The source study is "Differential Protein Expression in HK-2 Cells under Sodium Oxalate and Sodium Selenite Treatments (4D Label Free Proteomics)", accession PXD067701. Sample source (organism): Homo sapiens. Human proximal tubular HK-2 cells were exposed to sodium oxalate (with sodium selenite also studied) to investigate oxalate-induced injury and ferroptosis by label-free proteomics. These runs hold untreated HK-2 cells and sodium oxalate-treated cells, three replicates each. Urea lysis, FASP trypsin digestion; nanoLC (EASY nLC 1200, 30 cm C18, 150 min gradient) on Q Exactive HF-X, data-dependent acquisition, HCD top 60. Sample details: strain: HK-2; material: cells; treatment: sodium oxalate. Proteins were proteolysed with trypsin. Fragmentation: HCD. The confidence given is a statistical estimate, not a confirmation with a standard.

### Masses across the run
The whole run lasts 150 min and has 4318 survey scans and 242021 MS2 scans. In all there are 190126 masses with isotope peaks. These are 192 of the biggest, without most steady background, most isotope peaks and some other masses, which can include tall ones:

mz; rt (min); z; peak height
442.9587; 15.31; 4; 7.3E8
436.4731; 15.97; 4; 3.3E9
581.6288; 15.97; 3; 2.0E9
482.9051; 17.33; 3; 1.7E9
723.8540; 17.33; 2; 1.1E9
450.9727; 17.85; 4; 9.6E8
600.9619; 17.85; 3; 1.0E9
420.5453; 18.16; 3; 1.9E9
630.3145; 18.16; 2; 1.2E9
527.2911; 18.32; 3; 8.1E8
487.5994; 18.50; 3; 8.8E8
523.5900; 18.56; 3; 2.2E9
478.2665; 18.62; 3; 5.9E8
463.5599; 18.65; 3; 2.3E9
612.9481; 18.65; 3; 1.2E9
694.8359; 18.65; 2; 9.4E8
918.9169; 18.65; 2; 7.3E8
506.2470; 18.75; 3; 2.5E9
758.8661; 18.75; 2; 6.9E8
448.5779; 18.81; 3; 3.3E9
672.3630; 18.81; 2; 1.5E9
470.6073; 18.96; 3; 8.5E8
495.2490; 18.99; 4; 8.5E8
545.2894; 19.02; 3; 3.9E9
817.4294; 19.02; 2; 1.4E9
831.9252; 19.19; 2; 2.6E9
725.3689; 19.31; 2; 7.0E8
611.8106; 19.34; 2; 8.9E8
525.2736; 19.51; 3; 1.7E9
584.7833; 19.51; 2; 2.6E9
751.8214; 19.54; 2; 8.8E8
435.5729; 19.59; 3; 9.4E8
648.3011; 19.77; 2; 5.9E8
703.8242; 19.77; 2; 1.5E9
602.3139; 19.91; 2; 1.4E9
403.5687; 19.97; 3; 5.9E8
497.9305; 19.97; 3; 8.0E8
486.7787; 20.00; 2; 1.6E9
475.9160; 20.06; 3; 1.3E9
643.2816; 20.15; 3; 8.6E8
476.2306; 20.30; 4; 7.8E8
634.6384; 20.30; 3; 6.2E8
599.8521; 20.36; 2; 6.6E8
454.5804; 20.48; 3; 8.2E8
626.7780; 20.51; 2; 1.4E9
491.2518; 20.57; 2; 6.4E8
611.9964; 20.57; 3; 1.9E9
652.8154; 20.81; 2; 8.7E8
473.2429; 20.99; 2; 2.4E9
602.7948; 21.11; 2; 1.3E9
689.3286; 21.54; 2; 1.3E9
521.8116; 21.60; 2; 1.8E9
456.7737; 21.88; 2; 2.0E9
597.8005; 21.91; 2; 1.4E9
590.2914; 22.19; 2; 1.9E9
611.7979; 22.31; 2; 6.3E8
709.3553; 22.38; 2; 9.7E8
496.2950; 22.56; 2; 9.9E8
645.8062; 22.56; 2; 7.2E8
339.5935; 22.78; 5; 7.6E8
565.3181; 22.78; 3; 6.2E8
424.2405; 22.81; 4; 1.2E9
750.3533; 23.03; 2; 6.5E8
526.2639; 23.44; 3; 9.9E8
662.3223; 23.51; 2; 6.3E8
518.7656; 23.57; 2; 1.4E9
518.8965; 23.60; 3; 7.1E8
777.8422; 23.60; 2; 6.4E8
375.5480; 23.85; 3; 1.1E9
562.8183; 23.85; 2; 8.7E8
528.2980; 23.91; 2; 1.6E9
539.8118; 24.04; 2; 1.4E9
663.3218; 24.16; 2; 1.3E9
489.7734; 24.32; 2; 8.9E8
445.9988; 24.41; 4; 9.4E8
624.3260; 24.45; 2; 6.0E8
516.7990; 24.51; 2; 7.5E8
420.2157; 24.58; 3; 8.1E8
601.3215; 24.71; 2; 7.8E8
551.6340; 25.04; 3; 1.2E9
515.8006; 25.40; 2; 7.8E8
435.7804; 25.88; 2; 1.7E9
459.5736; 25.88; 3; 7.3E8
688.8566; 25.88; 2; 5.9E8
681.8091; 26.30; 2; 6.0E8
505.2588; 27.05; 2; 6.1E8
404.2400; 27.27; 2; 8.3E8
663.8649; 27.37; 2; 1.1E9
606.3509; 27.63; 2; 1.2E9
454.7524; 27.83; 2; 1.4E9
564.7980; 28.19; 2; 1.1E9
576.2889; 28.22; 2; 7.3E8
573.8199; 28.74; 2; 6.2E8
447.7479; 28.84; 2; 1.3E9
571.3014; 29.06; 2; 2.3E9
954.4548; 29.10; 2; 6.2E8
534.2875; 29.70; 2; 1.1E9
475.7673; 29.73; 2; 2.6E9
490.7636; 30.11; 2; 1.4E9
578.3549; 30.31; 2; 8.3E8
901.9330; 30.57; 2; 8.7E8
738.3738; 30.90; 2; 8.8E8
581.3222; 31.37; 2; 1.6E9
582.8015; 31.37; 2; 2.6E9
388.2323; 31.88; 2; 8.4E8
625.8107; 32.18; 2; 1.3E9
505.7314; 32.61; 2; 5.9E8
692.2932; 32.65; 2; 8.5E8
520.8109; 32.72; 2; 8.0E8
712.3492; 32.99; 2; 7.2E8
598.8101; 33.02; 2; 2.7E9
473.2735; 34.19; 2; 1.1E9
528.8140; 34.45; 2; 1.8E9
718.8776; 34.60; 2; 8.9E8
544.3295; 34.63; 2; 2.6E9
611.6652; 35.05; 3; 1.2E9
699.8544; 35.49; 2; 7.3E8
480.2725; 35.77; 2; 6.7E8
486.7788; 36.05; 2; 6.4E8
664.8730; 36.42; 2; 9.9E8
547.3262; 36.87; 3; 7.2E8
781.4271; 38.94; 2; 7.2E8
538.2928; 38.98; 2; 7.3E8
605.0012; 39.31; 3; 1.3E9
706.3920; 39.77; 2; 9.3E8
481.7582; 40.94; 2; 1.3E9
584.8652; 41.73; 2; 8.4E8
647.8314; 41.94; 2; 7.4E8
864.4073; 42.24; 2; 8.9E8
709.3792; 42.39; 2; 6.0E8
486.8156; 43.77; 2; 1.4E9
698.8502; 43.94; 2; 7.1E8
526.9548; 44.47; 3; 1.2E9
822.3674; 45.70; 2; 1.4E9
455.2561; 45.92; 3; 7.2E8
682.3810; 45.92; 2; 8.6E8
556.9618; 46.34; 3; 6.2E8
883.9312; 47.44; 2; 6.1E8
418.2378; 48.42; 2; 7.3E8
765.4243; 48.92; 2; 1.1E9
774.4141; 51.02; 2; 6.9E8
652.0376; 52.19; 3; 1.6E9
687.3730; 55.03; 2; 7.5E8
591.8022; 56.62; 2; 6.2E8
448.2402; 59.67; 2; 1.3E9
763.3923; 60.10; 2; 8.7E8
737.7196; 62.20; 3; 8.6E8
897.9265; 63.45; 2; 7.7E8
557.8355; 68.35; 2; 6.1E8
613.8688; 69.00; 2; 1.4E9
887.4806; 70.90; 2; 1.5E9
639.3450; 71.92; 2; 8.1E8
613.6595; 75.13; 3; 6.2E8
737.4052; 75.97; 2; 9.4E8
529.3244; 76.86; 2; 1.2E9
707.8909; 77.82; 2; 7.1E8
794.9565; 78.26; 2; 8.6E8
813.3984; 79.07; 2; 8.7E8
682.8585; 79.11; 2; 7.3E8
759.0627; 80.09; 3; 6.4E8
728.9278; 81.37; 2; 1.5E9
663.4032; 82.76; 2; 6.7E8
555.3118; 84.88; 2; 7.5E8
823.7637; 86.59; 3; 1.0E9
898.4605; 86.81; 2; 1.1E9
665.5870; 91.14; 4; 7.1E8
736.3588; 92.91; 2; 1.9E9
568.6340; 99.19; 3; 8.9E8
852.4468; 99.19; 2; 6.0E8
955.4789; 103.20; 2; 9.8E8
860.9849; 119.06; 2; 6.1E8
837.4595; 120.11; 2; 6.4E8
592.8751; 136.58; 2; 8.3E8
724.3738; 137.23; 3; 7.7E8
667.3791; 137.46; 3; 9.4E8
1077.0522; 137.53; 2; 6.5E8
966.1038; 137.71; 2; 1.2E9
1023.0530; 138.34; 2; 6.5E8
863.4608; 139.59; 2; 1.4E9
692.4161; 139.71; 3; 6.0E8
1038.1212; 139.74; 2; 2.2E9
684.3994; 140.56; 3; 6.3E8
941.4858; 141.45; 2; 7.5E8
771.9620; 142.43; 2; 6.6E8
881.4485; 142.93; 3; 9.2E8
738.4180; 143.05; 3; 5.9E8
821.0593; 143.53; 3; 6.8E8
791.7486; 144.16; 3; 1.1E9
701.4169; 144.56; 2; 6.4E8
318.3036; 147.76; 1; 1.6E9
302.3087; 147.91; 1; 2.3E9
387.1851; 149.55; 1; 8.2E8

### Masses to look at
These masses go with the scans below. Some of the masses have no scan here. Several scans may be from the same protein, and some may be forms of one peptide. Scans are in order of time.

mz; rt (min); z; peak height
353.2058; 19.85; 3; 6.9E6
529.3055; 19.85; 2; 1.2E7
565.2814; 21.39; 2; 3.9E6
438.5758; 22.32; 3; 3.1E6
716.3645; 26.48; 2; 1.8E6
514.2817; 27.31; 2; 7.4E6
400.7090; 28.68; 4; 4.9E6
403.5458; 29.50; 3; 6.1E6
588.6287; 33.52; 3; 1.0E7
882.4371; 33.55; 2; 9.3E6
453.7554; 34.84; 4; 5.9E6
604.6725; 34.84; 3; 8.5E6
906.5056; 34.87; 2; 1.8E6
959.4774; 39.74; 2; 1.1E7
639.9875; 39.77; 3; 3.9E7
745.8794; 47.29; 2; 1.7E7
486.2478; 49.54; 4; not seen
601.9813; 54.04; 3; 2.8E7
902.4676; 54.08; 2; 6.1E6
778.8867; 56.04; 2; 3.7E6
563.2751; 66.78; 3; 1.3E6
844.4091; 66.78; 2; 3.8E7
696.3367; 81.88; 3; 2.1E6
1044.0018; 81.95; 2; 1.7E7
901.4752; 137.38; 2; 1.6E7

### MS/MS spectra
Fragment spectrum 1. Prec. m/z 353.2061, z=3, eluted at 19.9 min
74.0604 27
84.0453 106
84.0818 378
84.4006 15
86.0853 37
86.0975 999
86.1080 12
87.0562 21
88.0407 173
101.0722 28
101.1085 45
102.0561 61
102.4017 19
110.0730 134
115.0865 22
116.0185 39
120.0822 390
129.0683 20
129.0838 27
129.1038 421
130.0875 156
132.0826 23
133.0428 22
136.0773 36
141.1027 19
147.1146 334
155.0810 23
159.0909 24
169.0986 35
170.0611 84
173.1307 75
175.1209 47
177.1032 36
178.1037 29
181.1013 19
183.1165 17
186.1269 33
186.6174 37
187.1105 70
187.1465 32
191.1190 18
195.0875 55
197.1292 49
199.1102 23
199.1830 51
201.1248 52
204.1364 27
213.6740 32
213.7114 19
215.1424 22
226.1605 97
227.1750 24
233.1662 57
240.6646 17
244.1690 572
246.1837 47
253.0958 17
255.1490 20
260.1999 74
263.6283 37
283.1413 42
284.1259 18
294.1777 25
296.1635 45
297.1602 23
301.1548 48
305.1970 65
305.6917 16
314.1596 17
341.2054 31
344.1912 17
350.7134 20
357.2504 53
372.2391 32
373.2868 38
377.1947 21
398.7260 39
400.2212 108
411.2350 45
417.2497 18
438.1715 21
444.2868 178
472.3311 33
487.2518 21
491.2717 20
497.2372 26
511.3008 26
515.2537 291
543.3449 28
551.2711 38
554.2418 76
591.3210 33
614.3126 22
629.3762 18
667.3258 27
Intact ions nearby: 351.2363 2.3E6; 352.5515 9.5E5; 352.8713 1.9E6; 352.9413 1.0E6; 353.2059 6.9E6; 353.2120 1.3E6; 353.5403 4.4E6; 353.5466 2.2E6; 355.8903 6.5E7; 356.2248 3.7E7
Possible identities:
1. KGDVDVSLPK (very strong)
Labelled peaks: {"L/I immonium": 86.0975, "y2": 244.1690, "y1-18": 129.1038, "K-17 immonium": 84.0818, "y1": 147.1146, "b5": 515.2537, "y4": 444.2868, "D immonium": 88.0407, "y1-17": 130.0875, "b4": 400.2212, "int(SL-28)": 173.1307, "int(VS)": 187.1105, "y3": 357.2504, "int(SL)": 201.1248, "b3": 301.1548, "a1": 101.1085, "b3-18": 283.1413, "b8-18(2+)": 398.7260, "b2-17": 169.0986, "b2": 186.1269, "y5": 543.3449, "y1(2+)": 74.0604, "b5-18": 497.2372, "b6": 614.3126, "b3-17": 284.1259, "int(SL-18)": 183.1165}

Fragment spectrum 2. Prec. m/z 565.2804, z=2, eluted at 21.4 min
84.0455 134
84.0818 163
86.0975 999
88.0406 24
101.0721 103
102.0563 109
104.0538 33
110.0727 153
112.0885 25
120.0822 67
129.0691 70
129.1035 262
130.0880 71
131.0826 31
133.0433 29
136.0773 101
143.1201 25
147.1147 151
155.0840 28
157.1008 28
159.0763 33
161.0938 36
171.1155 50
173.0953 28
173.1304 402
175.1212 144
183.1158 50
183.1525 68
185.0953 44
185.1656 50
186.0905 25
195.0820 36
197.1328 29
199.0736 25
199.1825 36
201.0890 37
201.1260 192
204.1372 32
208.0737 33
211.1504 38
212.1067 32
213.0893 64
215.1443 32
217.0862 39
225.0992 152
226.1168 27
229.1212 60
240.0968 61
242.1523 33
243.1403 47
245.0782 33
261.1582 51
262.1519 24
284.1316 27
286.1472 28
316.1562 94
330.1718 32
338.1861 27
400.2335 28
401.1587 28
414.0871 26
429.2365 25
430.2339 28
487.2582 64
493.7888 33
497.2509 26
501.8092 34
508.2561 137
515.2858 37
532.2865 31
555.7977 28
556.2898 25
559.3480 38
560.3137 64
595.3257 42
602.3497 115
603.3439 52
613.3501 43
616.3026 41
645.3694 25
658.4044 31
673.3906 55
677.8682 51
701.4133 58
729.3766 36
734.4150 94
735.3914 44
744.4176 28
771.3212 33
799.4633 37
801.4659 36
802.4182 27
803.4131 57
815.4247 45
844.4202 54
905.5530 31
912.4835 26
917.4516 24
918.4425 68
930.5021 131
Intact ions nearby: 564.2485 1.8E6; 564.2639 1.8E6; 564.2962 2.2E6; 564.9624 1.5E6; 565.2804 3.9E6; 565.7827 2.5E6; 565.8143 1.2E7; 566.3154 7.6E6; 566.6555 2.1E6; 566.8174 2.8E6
Possible identities:
1. GDIDIEGPEGK (strong)
Labelled peaks: {"L/I immonium": 86.0975, "y1-18": 129.1035, "K-17 immonium": 84.0818, "y1": 147.1147, "E-18 immonium": 84.0455, "E immonium": 102.0563, "y3-17": 316.1562, "y1-17": 130.0880, "y5": 487.2582, "y8": 844.4202, "y6": 616.3026, "y7": 729.3766, "y2": 204.1372, "y4": 430.2339, "b3": 286.1472, "D immonium": 88.0406}

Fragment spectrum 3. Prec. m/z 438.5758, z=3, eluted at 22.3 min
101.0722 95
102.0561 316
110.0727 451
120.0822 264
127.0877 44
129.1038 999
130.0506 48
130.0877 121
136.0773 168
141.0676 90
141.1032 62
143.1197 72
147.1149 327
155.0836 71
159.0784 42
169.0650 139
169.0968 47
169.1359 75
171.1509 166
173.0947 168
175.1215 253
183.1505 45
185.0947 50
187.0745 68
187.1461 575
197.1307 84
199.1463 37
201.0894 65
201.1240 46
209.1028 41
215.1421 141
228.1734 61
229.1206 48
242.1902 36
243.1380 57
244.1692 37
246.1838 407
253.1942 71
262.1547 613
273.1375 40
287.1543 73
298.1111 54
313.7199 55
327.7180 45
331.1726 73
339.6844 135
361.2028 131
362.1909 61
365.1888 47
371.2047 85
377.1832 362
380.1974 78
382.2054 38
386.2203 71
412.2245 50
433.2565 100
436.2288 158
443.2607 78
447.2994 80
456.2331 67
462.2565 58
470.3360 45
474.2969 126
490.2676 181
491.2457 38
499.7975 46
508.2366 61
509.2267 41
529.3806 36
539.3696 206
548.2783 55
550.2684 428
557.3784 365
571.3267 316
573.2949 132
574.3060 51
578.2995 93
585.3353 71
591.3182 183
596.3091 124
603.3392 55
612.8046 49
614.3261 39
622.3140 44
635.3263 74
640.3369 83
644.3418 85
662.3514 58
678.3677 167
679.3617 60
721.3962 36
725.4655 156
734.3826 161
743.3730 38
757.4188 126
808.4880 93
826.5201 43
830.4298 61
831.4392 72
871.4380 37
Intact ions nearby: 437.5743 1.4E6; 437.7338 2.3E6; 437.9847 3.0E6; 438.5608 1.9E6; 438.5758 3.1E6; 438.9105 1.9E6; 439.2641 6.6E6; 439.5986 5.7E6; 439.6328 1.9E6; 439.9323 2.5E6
Possible identities:
1. EGELKGPELDVK (very strong)
Labelled peaks: {"y1-18": 129.1038, "y2": 246.1838, "y1": 147.1149, "a1": 102.0561, "b2-18": 169.0650, "y4": 474.2969, "y7": 757.4188, "b6-18": 596.3091, "y1-17": 130.0877, "y8(2+)": 443.2607, "y5-18": 585.3353, "b2": 187.0745, "y2-18": 228.1734, "y5": 603.3392, "b3-18": 298.1111, "y9(2+)": 499.7975, "a2": 159.0784, "b6": 614.3261}

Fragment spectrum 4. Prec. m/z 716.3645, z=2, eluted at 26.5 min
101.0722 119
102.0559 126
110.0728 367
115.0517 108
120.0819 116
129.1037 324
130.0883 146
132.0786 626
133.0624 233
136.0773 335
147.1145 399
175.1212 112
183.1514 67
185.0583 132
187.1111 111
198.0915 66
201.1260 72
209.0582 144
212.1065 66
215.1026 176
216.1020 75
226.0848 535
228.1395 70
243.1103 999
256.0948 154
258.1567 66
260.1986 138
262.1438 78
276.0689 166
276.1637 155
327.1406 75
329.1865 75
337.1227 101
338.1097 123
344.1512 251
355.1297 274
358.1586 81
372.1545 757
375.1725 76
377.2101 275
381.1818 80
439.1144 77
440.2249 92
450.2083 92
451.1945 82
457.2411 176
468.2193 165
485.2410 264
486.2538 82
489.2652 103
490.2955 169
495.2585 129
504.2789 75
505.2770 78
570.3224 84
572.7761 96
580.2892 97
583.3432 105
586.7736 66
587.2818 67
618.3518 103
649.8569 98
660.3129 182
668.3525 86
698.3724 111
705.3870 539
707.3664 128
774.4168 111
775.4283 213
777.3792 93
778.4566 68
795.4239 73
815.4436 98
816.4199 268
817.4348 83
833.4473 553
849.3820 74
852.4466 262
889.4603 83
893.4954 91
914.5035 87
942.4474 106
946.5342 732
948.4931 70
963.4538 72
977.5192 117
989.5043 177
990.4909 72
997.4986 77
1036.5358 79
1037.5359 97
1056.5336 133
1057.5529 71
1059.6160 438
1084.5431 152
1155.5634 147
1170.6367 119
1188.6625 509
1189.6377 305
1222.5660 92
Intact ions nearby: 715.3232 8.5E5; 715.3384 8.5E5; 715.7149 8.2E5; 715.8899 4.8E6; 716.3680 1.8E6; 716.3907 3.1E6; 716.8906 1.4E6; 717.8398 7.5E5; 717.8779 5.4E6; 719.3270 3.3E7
Possible identities:
1. DVEVHGPDWHLK (strong)
Labelled peaks: {"y1": 147.1145, "H immonium": 110.0728, "y1-18": 129.1037, "y7": 852.4466, "b3": 344.1512, "y8": 989.5043, "b2": 215.1026, "y1-17": 130.0883, "y2": 260.1986, "y8(2+)": 495.2585, "precursor-18(2+)": 707.3664, "E immonium": 102.0559, "a2": 187.1111, "y5": 698.3724, "y4": 583.3432, "b5": 580.2892, "y8-18(2+)": 486.2538, "b8": 849.3820, "y6": 795.4239, "b10(2+)": 586.7736}

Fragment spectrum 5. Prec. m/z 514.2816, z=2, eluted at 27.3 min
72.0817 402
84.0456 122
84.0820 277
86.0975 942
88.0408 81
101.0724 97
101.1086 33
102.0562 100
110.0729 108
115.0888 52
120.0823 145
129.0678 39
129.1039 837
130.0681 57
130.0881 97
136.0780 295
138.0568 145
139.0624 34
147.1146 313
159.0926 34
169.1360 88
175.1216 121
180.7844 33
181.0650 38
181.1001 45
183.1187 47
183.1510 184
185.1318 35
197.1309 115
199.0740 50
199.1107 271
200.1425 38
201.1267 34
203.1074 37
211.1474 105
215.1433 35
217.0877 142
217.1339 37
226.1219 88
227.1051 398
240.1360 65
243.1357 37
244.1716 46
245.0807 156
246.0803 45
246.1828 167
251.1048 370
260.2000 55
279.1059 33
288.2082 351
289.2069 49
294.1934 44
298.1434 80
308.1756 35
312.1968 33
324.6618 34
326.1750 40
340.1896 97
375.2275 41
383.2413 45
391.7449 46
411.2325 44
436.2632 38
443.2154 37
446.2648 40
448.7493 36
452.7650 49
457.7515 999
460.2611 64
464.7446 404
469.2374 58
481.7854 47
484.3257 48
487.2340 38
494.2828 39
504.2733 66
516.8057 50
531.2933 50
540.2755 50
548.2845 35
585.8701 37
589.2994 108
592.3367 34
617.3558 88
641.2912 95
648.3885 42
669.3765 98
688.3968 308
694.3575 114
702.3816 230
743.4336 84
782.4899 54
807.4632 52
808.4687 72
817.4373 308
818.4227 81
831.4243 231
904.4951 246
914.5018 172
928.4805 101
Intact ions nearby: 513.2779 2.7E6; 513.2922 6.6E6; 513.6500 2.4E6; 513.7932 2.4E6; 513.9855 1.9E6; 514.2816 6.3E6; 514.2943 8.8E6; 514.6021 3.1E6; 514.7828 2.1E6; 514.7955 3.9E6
Possible identities:
1. VPELEGDLR (very strong)
Labelled peaks: {"L/I immonium": 86.0975, "y8(2+)": 464.7446, "V immonium": 72.0817, "y2": 288.2082, "y7": 831.4243, "y6": 702.3816, "E-18 immonium": 84.0456, "y1": 175.1216, "b2": 197.1309, "y5": 589.2994, "y8": 928.4805, "E immonium": 102.0562, "int(PEL)": 340.1896, "a2": 169.1360, "D immonium": 88.0408, "y4": 460.2611, "int(PELE)": 469.2374, "b3": 326.1750}

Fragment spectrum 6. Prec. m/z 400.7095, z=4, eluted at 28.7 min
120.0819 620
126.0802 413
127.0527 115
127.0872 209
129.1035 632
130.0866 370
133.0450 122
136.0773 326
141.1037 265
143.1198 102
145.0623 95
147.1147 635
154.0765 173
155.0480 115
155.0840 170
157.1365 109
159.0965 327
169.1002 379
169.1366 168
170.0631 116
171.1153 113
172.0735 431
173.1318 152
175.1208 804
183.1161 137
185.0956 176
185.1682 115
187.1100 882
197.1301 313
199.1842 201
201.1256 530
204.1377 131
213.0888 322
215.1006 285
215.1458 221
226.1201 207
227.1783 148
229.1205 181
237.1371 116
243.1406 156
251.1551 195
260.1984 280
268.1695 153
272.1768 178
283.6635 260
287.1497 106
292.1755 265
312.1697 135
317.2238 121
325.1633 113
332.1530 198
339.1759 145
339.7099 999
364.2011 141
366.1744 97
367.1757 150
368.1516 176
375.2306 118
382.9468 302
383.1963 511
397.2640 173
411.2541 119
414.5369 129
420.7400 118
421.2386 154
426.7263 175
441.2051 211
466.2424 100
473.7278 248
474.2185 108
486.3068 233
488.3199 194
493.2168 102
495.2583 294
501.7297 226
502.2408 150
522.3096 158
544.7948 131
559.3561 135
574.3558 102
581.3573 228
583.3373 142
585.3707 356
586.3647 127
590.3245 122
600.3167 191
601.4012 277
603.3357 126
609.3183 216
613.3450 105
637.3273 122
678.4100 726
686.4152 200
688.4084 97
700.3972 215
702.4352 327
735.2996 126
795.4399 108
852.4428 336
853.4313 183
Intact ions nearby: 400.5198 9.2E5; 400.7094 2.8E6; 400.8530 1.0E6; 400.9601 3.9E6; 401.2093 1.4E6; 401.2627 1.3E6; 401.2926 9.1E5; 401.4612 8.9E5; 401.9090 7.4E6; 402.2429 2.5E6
Relative to scan 4, the neutral mass is about 168.09 Da heavier. Shared peaks include that scan's y1, y2, y4, y6, y7 and y8(2+). Moved by the same mass: scan 4's b2 to 383.1963 (b4 here).
Possible identities:
1. APDVEVHGPDWHLK (very strong)
Labelled peaks: {"y1": 147.1147, "y1-18": 129.1035, "b4": 383.1963, "b2": 169.1002, "y1-17": 130.0866, "y7": 852.4428, "W immonium": 159.0965, "y13(4+)": 382.9468, "y8(2+)": 495.2583, "y2": 260.1984, "a2": 141.1037, "y4(2+)": 292.1755, "y4-17(2+)": 283.6635, "y10(2+)": 609.3183, "y10-18(2+)": 600.3167, "y7(2+)": 426.7263, "y3": 397.2640, "y4": 583.3373, "y9(2+)": 544.7948, "y6": 795.4399}

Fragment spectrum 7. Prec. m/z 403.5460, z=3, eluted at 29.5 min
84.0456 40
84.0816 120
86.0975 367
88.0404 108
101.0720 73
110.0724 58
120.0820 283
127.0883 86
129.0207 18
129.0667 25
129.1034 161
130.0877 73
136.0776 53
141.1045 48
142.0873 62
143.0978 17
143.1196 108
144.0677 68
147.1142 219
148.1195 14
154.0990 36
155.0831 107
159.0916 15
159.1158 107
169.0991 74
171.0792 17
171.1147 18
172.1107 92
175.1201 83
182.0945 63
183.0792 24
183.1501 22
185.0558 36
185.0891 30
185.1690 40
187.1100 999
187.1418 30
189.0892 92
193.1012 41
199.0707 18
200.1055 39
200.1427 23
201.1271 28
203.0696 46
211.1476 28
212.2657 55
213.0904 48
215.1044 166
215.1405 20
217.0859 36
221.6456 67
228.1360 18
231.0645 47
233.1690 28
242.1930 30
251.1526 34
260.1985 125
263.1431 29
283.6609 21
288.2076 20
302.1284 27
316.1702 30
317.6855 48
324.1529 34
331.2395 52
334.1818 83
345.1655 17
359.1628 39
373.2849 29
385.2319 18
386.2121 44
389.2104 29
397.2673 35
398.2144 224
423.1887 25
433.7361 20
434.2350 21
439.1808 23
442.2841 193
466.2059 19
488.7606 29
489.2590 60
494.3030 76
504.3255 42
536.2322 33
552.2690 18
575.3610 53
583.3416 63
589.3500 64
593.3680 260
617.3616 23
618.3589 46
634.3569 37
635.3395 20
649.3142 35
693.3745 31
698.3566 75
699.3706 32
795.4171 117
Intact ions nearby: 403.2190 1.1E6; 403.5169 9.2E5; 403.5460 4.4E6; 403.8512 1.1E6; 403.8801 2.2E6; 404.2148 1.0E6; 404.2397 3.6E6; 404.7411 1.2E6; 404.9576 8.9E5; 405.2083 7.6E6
Possible identities:
1. DVQAPDWHLK (very strong)
Labelled peaks: {"a2": 187.1100, "L/I immonium": 86.0975, "y6(2+)": 398.2144, "y1": 147.1142, "b2": 215.1044, "y1-18": 129.1034, "y2": 260.1985, "K-17 immonium": 84.0816, "y6": 795.4171, "a1": 88.0404, "y5": 698.3566, "Q immonium": 101.0720, "y1-17": 130.0877, "y4": 583.3416, "H immonium": 110.0724, "Q-17 immonium": 84.0456, "int(PDWHL)": 649.3142, "int(PDWH)": 536.2322, "y8-18(2+)": 488.7606, "y6-18(2+)": 389.2104, "y7(2+) isotope": 434.2350, "y4-17(2+)": 283.6609, "y7(2+)": 433.7361, "b8-18(2+)": 466.2059, "W immonium": 159.0916, "y1 isotope": 148.1195}

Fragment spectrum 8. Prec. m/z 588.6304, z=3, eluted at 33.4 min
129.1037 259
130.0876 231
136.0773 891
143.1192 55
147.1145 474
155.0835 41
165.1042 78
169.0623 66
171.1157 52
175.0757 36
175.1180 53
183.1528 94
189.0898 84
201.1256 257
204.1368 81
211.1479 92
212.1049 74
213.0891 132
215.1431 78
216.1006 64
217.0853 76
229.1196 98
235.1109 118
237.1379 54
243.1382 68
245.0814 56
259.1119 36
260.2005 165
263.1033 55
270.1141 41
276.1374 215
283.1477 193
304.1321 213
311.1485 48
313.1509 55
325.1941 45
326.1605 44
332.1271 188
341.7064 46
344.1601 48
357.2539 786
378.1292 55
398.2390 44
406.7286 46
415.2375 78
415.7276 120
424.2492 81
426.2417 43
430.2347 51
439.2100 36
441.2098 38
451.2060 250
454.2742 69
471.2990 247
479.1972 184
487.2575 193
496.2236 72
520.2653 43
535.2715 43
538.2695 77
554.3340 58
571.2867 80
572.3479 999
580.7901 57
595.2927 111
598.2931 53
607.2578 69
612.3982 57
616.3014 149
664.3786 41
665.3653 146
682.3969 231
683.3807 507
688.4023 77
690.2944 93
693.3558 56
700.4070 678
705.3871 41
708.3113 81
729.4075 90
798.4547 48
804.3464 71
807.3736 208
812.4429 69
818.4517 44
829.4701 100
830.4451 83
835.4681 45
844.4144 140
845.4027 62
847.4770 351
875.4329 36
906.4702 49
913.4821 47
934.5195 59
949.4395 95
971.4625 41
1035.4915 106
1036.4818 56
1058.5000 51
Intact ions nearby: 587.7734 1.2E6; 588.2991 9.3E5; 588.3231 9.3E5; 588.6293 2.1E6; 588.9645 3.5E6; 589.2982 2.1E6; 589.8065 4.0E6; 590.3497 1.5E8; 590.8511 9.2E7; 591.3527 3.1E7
Possible identities:
1. HVDVSGPDIDIEGPEGK (strong)
Labelled peaks: {"y1": 147.1145, "y1-18": 129.1037, "y1-17": 130.0876, "b8": 807.3736, "y5": 487.2575, "y6": 616.3014, "y8": 844.4144, "b6": 595.2927, "b10": 1035.4915, "y2": 204.1368, "b5": 538.2695, "b2": 237.1379, "y6-18": 598.2931, "y4": 430.2347}

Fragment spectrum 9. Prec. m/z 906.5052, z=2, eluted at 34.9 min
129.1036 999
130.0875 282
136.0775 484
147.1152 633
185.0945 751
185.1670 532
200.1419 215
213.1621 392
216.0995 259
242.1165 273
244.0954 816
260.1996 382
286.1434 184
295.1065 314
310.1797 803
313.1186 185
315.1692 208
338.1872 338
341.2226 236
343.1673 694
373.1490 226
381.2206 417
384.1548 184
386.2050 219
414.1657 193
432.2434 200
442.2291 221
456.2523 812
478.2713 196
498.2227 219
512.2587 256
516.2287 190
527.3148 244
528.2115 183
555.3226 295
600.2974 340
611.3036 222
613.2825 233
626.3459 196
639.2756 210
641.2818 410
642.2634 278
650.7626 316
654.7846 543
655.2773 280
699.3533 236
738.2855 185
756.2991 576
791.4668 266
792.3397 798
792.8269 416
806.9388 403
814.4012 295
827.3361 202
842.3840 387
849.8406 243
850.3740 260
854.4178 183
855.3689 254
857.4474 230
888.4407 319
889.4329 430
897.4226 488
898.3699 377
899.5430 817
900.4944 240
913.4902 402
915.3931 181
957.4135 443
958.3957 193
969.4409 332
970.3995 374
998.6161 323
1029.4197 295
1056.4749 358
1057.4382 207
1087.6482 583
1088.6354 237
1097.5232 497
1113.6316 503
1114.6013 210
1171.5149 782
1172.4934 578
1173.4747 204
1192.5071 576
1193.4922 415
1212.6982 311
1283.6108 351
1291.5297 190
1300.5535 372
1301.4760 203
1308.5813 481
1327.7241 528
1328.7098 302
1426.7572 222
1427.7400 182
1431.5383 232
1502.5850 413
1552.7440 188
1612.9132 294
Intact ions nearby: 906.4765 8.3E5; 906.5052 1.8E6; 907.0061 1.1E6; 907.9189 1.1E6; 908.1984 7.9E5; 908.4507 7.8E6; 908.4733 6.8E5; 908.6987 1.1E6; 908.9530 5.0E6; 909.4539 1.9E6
Possible identities:
1. AKGEVDVDVPKLEGDLK (strong)
Labelled peaks: {"y1-18": 129.1036, "y8": 899.5430, "y1": 147.1152, "y12": 1327.7241, "y10": 1113.6316, "y15(2+)": 806.9388, "y2": 260.1996, "b6": 600.2974, "y9": 998.6161, "y11": 1212.6982, "b8": 814.4012, "y1-17": 130.0875, "b7": 699.3533, "y13": 1426.7572, "b4": 386.2050, "b2": 200.1419, "y4": 432.2434, "b12(2+)": 626.3459}

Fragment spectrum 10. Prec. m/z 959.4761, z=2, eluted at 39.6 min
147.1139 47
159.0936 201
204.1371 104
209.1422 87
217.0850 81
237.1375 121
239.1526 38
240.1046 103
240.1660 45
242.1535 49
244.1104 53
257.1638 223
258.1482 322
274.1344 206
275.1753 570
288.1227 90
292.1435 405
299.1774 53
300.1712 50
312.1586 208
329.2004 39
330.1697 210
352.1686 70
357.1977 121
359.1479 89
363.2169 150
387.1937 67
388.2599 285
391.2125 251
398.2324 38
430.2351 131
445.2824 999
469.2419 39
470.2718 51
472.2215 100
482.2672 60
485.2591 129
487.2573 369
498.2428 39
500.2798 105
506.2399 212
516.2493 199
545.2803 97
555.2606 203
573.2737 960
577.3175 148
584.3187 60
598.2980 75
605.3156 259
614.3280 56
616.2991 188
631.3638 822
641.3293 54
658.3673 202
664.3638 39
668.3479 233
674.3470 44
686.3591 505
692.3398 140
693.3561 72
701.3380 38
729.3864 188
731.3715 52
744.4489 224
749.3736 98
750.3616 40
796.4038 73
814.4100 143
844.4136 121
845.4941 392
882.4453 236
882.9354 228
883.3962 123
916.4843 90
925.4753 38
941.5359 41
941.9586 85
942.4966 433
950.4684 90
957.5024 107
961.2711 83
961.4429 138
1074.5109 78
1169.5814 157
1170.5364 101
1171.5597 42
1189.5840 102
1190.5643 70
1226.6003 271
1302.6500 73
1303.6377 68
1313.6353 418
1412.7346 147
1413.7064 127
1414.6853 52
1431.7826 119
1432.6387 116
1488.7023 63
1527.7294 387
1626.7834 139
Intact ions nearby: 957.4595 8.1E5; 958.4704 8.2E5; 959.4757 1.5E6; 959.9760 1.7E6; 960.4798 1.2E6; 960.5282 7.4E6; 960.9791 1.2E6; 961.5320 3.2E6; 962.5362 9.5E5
Against scan 8, this peptide measures about 154.07 Da heavier. The peaks in common include scan 8's y1, y2, y4, y5, y6 and y8. Moved by the same mass: scan 8's b2 to 391.2125 (b4 here), b5 to 692.3398 (b7 here), b6 to 749.3736 (b8 here), b8 to 961.4429 (b10 here).
Possible identities:
1. GPHVDVSGPDIDIEGPEGK (very strong)
Labelled peaks: {"y13": 1313.6353, "b3": 292.1435, "y15": 1527.7294, "y5": 487.2573, "y12": 1226.6003, "b6": 605.3156, "b4": 391.2125, "y17(2+)": 882.4453, "b5": 506.2399, "b3-18": 274.1344, "y6": 616.2991, "y7": 729.3864, "y11": 1169.5814, "a4": 363.2169, "a6": 577.3175, "b7": 692.3398, "y16": 1626.7834, "b10": 961.4429, "y4": 430.2351, "y8": 844.4136, "y9": 957.5024, "y2": 204.1371, "b10-18(2+)": 472.2215, "b8": 749.3736, "precursor-18(2+)": 950.4684, "y6-18": 598.2980, "b13": 1302.6500, "b15": 1488.7023, "y1": 147.1139, "b12-18": 1171.5597, "y5-18": 469.2419}

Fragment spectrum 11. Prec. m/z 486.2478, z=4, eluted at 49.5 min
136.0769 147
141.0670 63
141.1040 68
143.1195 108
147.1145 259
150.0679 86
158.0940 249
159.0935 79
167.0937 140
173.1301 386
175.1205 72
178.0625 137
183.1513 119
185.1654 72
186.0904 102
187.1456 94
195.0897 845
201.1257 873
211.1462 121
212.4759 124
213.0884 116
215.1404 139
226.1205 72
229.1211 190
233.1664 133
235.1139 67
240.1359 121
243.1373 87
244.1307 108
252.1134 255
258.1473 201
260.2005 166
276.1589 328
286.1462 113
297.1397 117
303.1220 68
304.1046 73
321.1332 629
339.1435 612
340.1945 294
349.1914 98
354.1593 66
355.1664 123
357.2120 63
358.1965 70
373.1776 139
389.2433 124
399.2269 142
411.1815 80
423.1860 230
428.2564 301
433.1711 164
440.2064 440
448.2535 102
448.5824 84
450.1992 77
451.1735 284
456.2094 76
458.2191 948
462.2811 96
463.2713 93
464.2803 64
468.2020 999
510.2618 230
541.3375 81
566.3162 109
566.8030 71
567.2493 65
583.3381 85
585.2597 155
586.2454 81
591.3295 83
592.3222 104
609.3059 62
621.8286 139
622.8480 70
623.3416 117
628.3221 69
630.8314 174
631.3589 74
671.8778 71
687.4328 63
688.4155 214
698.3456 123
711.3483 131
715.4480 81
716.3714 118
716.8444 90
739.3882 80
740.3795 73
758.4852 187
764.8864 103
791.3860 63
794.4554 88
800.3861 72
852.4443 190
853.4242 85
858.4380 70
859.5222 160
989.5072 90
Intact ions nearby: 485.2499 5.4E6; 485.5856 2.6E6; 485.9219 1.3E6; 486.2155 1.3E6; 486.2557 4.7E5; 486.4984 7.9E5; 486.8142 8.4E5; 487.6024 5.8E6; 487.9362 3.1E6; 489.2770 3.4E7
Against scan 6, the neutral mass is about 342.15 Da heavier. The peaks in common include that scan's y1, y2, y4, y7 and y10(2+).
Possible identities:
1. DINAPDVEVHGPDWHLK (strong)
Labelled peaks: {"a2": 201.1257, "y1": 147.1145, "y13(3+)": 510.2618, "b2": 229.1211, "y7": 852.4443, "y2": 260.2005, "y12(2+)": 716.3714, "y4-17": 566.3162, "y13(2+)": 764.8864, "y8": 989.5072, "y4": 583.3381, "W immonium": 159.0935, "y10(2+)": 609.3059}

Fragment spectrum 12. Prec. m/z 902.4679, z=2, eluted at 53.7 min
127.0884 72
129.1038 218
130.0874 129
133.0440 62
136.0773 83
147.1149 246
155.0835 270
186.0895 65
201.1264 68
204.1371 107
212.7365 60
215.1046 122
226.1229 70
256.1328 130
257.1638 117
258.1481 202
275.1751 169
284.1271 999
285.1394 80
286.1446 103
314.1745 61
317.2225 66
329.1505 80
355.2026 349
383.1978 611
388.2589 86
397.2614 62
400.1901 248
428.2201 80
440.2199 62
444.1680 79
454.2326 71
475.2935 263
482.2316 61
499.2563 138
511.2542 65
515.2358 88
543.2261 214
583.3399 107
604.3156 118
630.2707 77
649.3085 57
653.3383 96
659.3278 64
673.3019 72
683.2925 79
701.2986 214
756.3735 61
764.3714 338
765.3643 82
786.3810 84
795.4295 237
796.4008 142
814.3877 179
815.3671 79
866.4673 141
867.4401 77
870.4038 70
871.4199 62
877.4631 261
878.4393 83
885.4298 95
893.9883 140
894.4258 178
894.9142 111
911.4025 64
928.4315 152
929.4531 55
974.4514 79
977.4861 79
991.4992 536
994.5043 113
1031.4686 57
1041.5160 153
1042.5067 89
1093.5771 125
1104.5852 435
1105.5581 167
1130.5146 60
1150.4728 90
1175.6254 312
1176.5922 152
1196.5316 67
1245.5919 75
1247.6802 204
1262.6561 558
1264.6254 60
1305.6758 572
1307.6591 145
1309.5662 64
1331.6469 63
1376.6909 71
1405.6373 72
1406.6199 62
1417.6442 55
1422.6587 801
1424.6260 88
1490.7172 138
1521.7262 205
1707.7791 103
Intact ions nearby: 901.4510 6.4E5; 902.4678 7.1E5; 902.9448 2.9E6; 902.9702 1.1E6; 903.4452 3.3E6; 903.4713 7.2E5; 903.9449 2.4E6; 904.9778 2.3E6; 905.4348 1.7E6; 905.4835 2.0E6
Compared with scan 7, this peptide measures about 595.31 Da heavier. Shared peaks include scan 7's y1, y4 and y6.
Possible identities:
1. VDVNAPDVQAPDWHLK (very strong)
Labelled peaks: {"int(APD)": 284.1271, "int(APDV)": 383.1978, "y11": 1305.6758, "b10-18": 991.4992, "int(DVNA)": 400.1901, "y1": 147.1149, "y6": 795.4295, "y1-18": 129.1038, "y7": 866.4673, "b5": 499.2563, "y1-17": 130.0874, "y9": 1093.5771, "b2": 215.1046, "y8": 994.5043, "y4": 583.3399, "y11(2+)": 653.3383, "int(DVN)": 329.1505, "b4": 428.2201, "y8-17": 977.4861, "y12": 1376.6909, "int(PDVQA)": 511.2542, "int(PDVQ)": 440.2199, "y3": 397.2614, "b5-17": 482.2316, "b3": 314.1745}

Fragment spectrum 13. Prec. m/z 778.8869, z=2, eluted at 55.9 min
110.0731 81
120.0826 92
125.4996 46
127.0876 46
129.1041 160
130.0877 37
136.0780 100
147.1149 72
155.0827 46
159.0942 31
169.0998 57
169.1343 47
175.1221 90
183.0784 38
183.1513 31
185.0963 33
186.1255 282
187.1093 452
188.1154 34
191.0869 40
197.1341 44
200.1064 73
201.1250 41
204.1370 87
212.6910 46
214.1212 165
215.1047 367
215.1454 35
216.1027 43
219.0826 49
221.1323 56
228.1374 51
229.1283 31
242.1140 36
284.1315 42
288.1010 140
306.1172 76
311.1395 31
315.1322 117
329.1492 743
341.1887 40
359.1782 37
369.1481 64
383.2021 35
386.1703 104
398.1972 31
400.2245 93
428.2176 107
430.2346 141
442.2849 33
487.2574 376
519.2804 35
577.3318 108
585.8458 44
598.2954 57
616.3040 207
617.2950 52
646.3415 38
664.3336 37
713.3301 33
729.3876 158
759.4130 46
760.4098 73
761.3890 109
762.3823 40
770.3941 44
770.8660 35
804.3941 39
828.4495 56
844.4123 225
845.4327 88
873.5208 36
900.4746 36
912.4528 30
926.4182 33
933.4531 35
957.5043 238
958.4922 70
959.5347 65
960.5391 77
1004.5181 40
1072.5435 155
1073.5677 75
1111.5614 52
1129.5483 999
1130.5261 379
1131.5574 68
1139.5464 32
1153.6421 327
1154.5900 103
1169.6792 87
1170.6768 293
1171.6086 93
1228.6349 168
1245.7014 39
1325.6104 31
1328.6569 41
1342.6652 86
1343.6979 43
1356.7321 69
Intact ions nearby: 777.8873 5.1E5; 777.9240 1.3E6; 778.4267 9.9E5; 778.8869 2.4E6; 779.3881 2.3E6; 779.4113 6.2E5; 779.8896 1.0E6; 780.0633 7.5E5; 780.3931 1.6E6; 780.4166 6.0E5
Compared with scan 2, the neutral mass is about 427.21 Da heavier. The peaks in common include scan 2's y1, y2, y4, y5, y6, y7 and y8.
Possible identities:
1. DVNVGDIDIEGPEGK (very strong)
Labelled peaks: {"y11": 1129.5483, "b3": 329.1492, "a2": 187.1093, "y5": 487.2574, "b2": 215.1047, "y2-18": 186.1255, "y9": 957.5043, "y8": 844.4123, "y6": 616.3040, "int(VN)": 214.1212, "y1-18": 129.1041, "y7": 729.3876, "y4": 430.2346, "b4": 428.2176, "int(NVGD)": 386.1703, "a4": 400.2245, "y2": 204.1370, "y13": 1342.6652, "y1": 147.1149, "y6-18": 598.2954, "int(GP)": 155.0827, "int(GP-28)": 127.0876, "y1-17": 130.0877, "b3-18": 311.1395}

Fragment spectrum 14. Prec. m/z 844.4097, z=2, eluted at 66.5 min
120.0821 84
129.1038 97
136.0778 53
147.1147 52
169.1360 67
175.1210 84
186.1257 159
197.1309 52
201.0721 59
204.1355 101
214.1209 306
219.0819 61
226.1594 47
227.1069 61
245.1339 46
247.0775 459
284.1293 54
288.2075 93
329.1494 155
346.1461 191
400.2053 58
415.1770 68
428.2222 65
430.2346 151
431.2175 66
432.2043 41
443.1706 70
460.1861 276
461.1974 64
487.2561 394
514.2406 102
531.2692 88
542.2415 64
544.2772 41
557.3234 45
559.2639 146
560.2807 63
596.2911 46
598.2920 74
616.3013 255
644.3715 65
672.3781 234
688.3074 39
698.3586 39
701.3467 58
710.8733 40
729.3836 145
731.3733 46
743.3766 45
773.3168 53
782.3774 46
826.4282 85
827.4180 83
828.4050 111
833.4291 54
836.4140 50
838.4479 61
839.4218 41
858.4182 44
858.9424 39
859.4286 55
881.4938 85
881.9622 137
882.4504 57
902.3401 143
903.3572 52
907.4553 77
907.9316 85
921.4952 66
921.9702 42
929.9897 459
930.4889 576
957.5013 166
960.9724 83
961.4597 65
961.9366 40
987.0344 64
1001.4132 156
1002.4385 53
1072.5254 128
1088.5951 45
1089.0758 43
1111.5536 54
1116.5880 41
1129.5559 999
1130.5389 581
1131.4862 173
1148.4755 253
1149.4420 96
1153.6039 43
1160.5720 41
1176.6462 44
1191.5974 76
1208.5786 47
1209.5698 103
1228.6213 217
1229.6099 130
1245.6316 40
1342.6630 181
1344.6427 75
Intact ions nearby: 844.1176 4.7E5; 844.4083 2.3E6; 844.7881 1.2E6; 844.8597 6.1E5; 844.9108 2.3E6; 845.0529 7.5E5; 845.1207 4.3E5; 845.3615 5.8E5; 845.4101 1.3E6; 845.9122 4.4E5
Against scan 13, the neutral mass is about 131.05 Da heavier. Shared peaks include that scan's y2, y4, y5, y6, y7, y9, y11 and y13. Moved by the same mass: that scan's b2 to 346.1461 (b3 here), b3 to 460.1861 (b4 here), b4 to 559.2639 (b5 here).
Possible identities:
1. MDVNVGDIDIEGPEGK (very strong)
Labelled peaks: {"y11": 1129.5559, "b2": 247.0775, "y5": 487.2561, "b4": 460.1861, "y6": 616.3013, "y12": 1228.6213, "b3": 346.1461, "y13": 1342.6630, "y9": 957.5013, "y2-18": 186.1257, "int(DVN)": 329.1494, "y4": 430.2346, "b5": 559.2639, "y7": 729.3836, "y10": 1072.5254, "y2": 204.1355, "y1-18": 129.1038, "a5": 531.2692, "y6-18": 598.2920, "b4-17": 443.1706, "int(DVNV)": 428.2222, "b5-17": 542.2415, "a2": 219.0819, "int(EGP)": 284.1293, "y1": 147.1147}

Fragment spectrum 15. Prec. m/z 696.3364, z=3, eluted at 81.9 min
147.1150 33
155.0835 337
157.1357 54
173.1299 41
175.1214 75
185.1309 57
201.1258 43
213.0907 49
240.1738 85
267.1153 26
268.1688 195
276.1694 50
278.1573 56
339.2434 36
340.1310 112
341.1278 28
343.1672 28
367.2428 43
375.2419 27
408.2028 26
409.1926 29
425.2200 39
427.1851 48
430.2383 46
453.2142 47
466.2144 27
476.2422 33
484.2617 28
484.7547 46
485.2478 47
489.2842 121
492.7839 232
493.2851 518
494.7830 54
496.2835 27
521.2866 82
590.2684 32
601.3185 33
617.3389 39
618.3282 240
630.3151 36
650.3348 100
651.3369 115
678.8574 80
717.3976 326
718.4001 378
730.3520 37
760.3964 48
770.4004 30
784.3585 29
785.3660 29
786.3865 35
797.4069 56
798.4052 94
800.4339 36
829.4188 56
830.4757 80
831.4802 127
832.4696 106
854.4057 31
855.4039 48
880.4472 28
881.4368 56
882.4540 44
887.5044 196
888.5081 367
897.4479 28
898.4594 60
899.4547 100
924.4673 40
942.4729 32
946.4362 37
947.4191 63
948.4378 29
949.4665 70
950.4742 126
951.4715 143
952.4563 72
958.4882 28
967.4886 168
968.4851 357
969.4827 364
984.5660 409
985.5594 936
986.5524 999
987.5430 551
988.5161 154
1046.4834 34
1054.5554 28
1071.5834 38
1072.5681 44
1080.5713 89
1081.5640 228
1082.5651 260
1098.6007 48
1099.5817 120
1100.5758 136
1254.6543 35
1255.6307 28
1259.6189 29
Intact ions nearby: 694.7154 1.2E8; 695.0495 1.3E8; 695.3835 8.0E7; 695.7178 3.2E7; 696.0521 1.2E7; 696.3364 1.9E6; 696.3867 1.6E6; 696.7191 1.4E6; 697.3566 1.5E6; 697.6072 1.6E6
Possible identities:
1. GPFVEAEVPDVDLEC[Carbamidomethyl]PDAK (strong)
Labelled peaks: {"b2": 155.0835, "y8": 947.4191, "b8": 829.4188, "y4": 430.2383, "y2-17": 201.1258, "b7": 730.3520, "y9": 1046.4834, "y1": 147.1150, "y5": 590.2684}

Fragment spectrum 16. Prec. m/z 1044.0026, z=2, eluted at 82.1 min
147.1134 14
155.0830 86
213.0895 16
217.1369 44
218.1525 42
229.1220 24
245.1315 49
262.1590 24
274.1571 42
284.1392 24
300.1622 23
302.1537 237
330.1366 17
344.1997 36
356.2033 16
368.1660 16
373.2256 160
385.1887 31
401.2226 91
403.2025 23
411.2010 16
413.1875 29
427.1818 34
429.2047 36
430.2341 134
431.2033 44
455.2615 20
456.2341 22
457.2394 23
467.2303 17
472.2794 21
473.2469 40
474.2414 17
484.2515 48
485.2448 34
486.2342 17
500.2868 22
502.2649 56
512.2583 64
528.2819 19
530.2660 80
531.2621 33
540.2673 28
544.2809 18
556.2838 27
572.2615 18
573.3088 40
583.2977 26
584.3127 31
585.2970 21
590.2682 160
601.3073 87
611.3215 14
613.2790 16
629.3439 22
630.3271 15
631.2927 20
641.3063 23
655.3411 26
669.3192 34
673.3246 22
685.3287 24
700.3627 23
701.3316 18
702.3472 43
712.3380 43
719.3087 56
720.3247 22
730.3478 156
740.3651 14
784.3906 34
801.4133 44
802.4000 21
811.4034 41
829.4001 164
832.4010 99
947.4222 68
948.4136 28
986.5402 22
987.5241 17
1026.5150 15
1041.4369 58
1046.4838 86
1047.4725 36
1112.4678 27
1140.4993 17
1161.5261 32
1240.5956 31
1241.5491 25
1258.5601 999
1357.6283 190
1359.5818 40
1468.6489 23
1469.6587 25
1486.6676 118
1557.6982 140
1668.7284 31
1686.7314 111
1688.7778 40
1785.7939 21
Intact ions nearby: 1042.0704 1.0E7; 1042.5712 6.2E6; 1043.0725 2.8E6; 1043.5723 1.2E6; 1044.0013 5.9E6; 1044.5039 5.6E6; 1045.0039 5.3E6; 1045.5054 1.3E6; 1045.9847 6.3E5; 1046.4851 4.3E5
Same neutral mass as scan 15, in a different charge state and at about the same time. The peaks in common include that scan's b2, b7, b8, y1, y4, y5, y8 and y9.
Possible identities:
1. GPFVEAEVPDVDLEC[Carbamidomethyl]PDAK (very strong)
Labelled peaks: {"y11": 1258.5601, "b3": 302.1537, "y12": 1357.6283, "b8": 829.4001, "y5": 590.2682, "a4": 373.2256, "b7": 730.3478, "y14": 1557.6982, "y4": 430.2341, "y13": 1486.6676, "y15": 1686.7314, "y7": 832.4010, "b4": 401.2226, "b6": 601.3073, "b2": 155.0830, "y9": 1046.4838, "b5": 530.2660, "y8": 947.4222, "b5-18": 512.2583, "y6": 719.3087, "int(PF)": 245.1315, "int(PF-28)": 217.1369, "b7-18": 712.3380, "a7": 702.3472, "a3": 274.1571, "y2": 218.1525, "b8-18": 811.4034, "int(PFVE)": 473.2469, "a6": 573.3088, "int(VEAE)": 429.2047, "int(PFV)": 344.1997, "int(PDVDLE)": 669.3192, "y10": 1161.5261, "y15-18": 1668.7284, "int(PDVDL)": 540.2673, "b6-18": 583.2977, "y11-17": 1241.5491, "y13-17": 1469.6587, "b3-18": 284.1392, "int(VE)": 229.1220, "y13-18": 1468.6489, "int(PFVEAE)": 673.3246, "y16": 1785.7939, "int(PFVEA)": 544.2809, "y10-18(2+)": 572.2615, "int(PD)": 213.0895, "y1": 147.1134}

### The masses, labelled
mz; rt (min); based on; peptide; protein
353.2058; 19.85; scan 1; KGDVDVSLPK; AHNAK
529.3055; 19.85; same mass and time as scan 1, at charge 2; KGDVDVSLPK; AHNAK
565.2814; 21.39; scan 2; GDIDIEGPEGK; AHNAK
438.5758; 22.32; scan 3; EGELKGPELDVK; AHNAK
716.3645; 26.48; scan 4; DVEVHGPDWHLK; AHNAK
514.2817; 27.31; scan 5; VPELEGDLR; AHNAK
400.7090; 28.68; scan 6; APDVEVHGPDWHLK; AHNAK
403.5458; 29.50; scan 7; DVQAPDWHLK; AHNAK
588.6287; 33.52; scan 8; HVDVSGPDIDIEGPEGK; AHNAK
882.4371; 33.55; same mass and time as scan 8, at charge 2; HVDVSGPDIDIEGPEGK; AHNAK
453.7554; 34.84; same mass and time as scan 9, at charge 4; AKGEVDVDVPKLEGDLK; AHNAK
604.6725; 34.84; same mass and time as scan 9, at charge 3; AKGEVDVDVPKLEGDLK; AHNAK
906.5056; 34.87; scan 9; AKGEVDVDVPKLEGDLK; AHNAK
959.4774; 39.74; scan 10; GPHVDVSGPDIDIEGPEGK; AHNAK
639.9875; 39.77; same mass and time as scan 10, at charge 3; GPHVDVSGPDIDIEGPEGK; AHNAK
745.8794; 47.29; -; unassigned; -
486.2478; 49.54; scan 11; DINAPDVEVHGPDWHLK; AHNAK
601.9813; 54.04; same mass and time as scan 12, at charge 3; VDVNAPDVQAPDWHLK; AHNAK
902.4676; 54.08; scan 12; VDVNAPDVQAPDWHLK; AHNAK
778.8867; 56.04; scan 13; DVNVGDIDIEGPEGK; AHNAK
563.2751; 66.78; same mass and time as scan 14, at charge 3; MDVNVGDIDIEGPEGK; AHNAK
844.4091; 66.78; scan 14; MDVNVGDIDIEGPEGK; AHNAK
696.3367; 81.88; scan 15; GPFVEAEVPDVDLEC[Carbamidomethyl]PDAK; AHNAK
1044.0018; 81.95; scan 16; GPFVEAEVPDVDLEC[Carbamidomethyl]PDAK; AHNAK
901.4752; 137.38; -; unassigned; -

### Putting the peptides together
- Scans 1, 2, 3, 4, 5, 6, 7, 8, 9, 10, 11, 12, 13, 14, 15 and 16: 15 peptides of Neuroblast differentiation-associated protein AHNAK (AHNAK, Q09666). These scans cover residues 1493-1509, 1620-1635, 1803-1811, 1819-1837, 2132-2141, 2338-2349, 2400-2435 and 2494-2509 of its 5890 residues.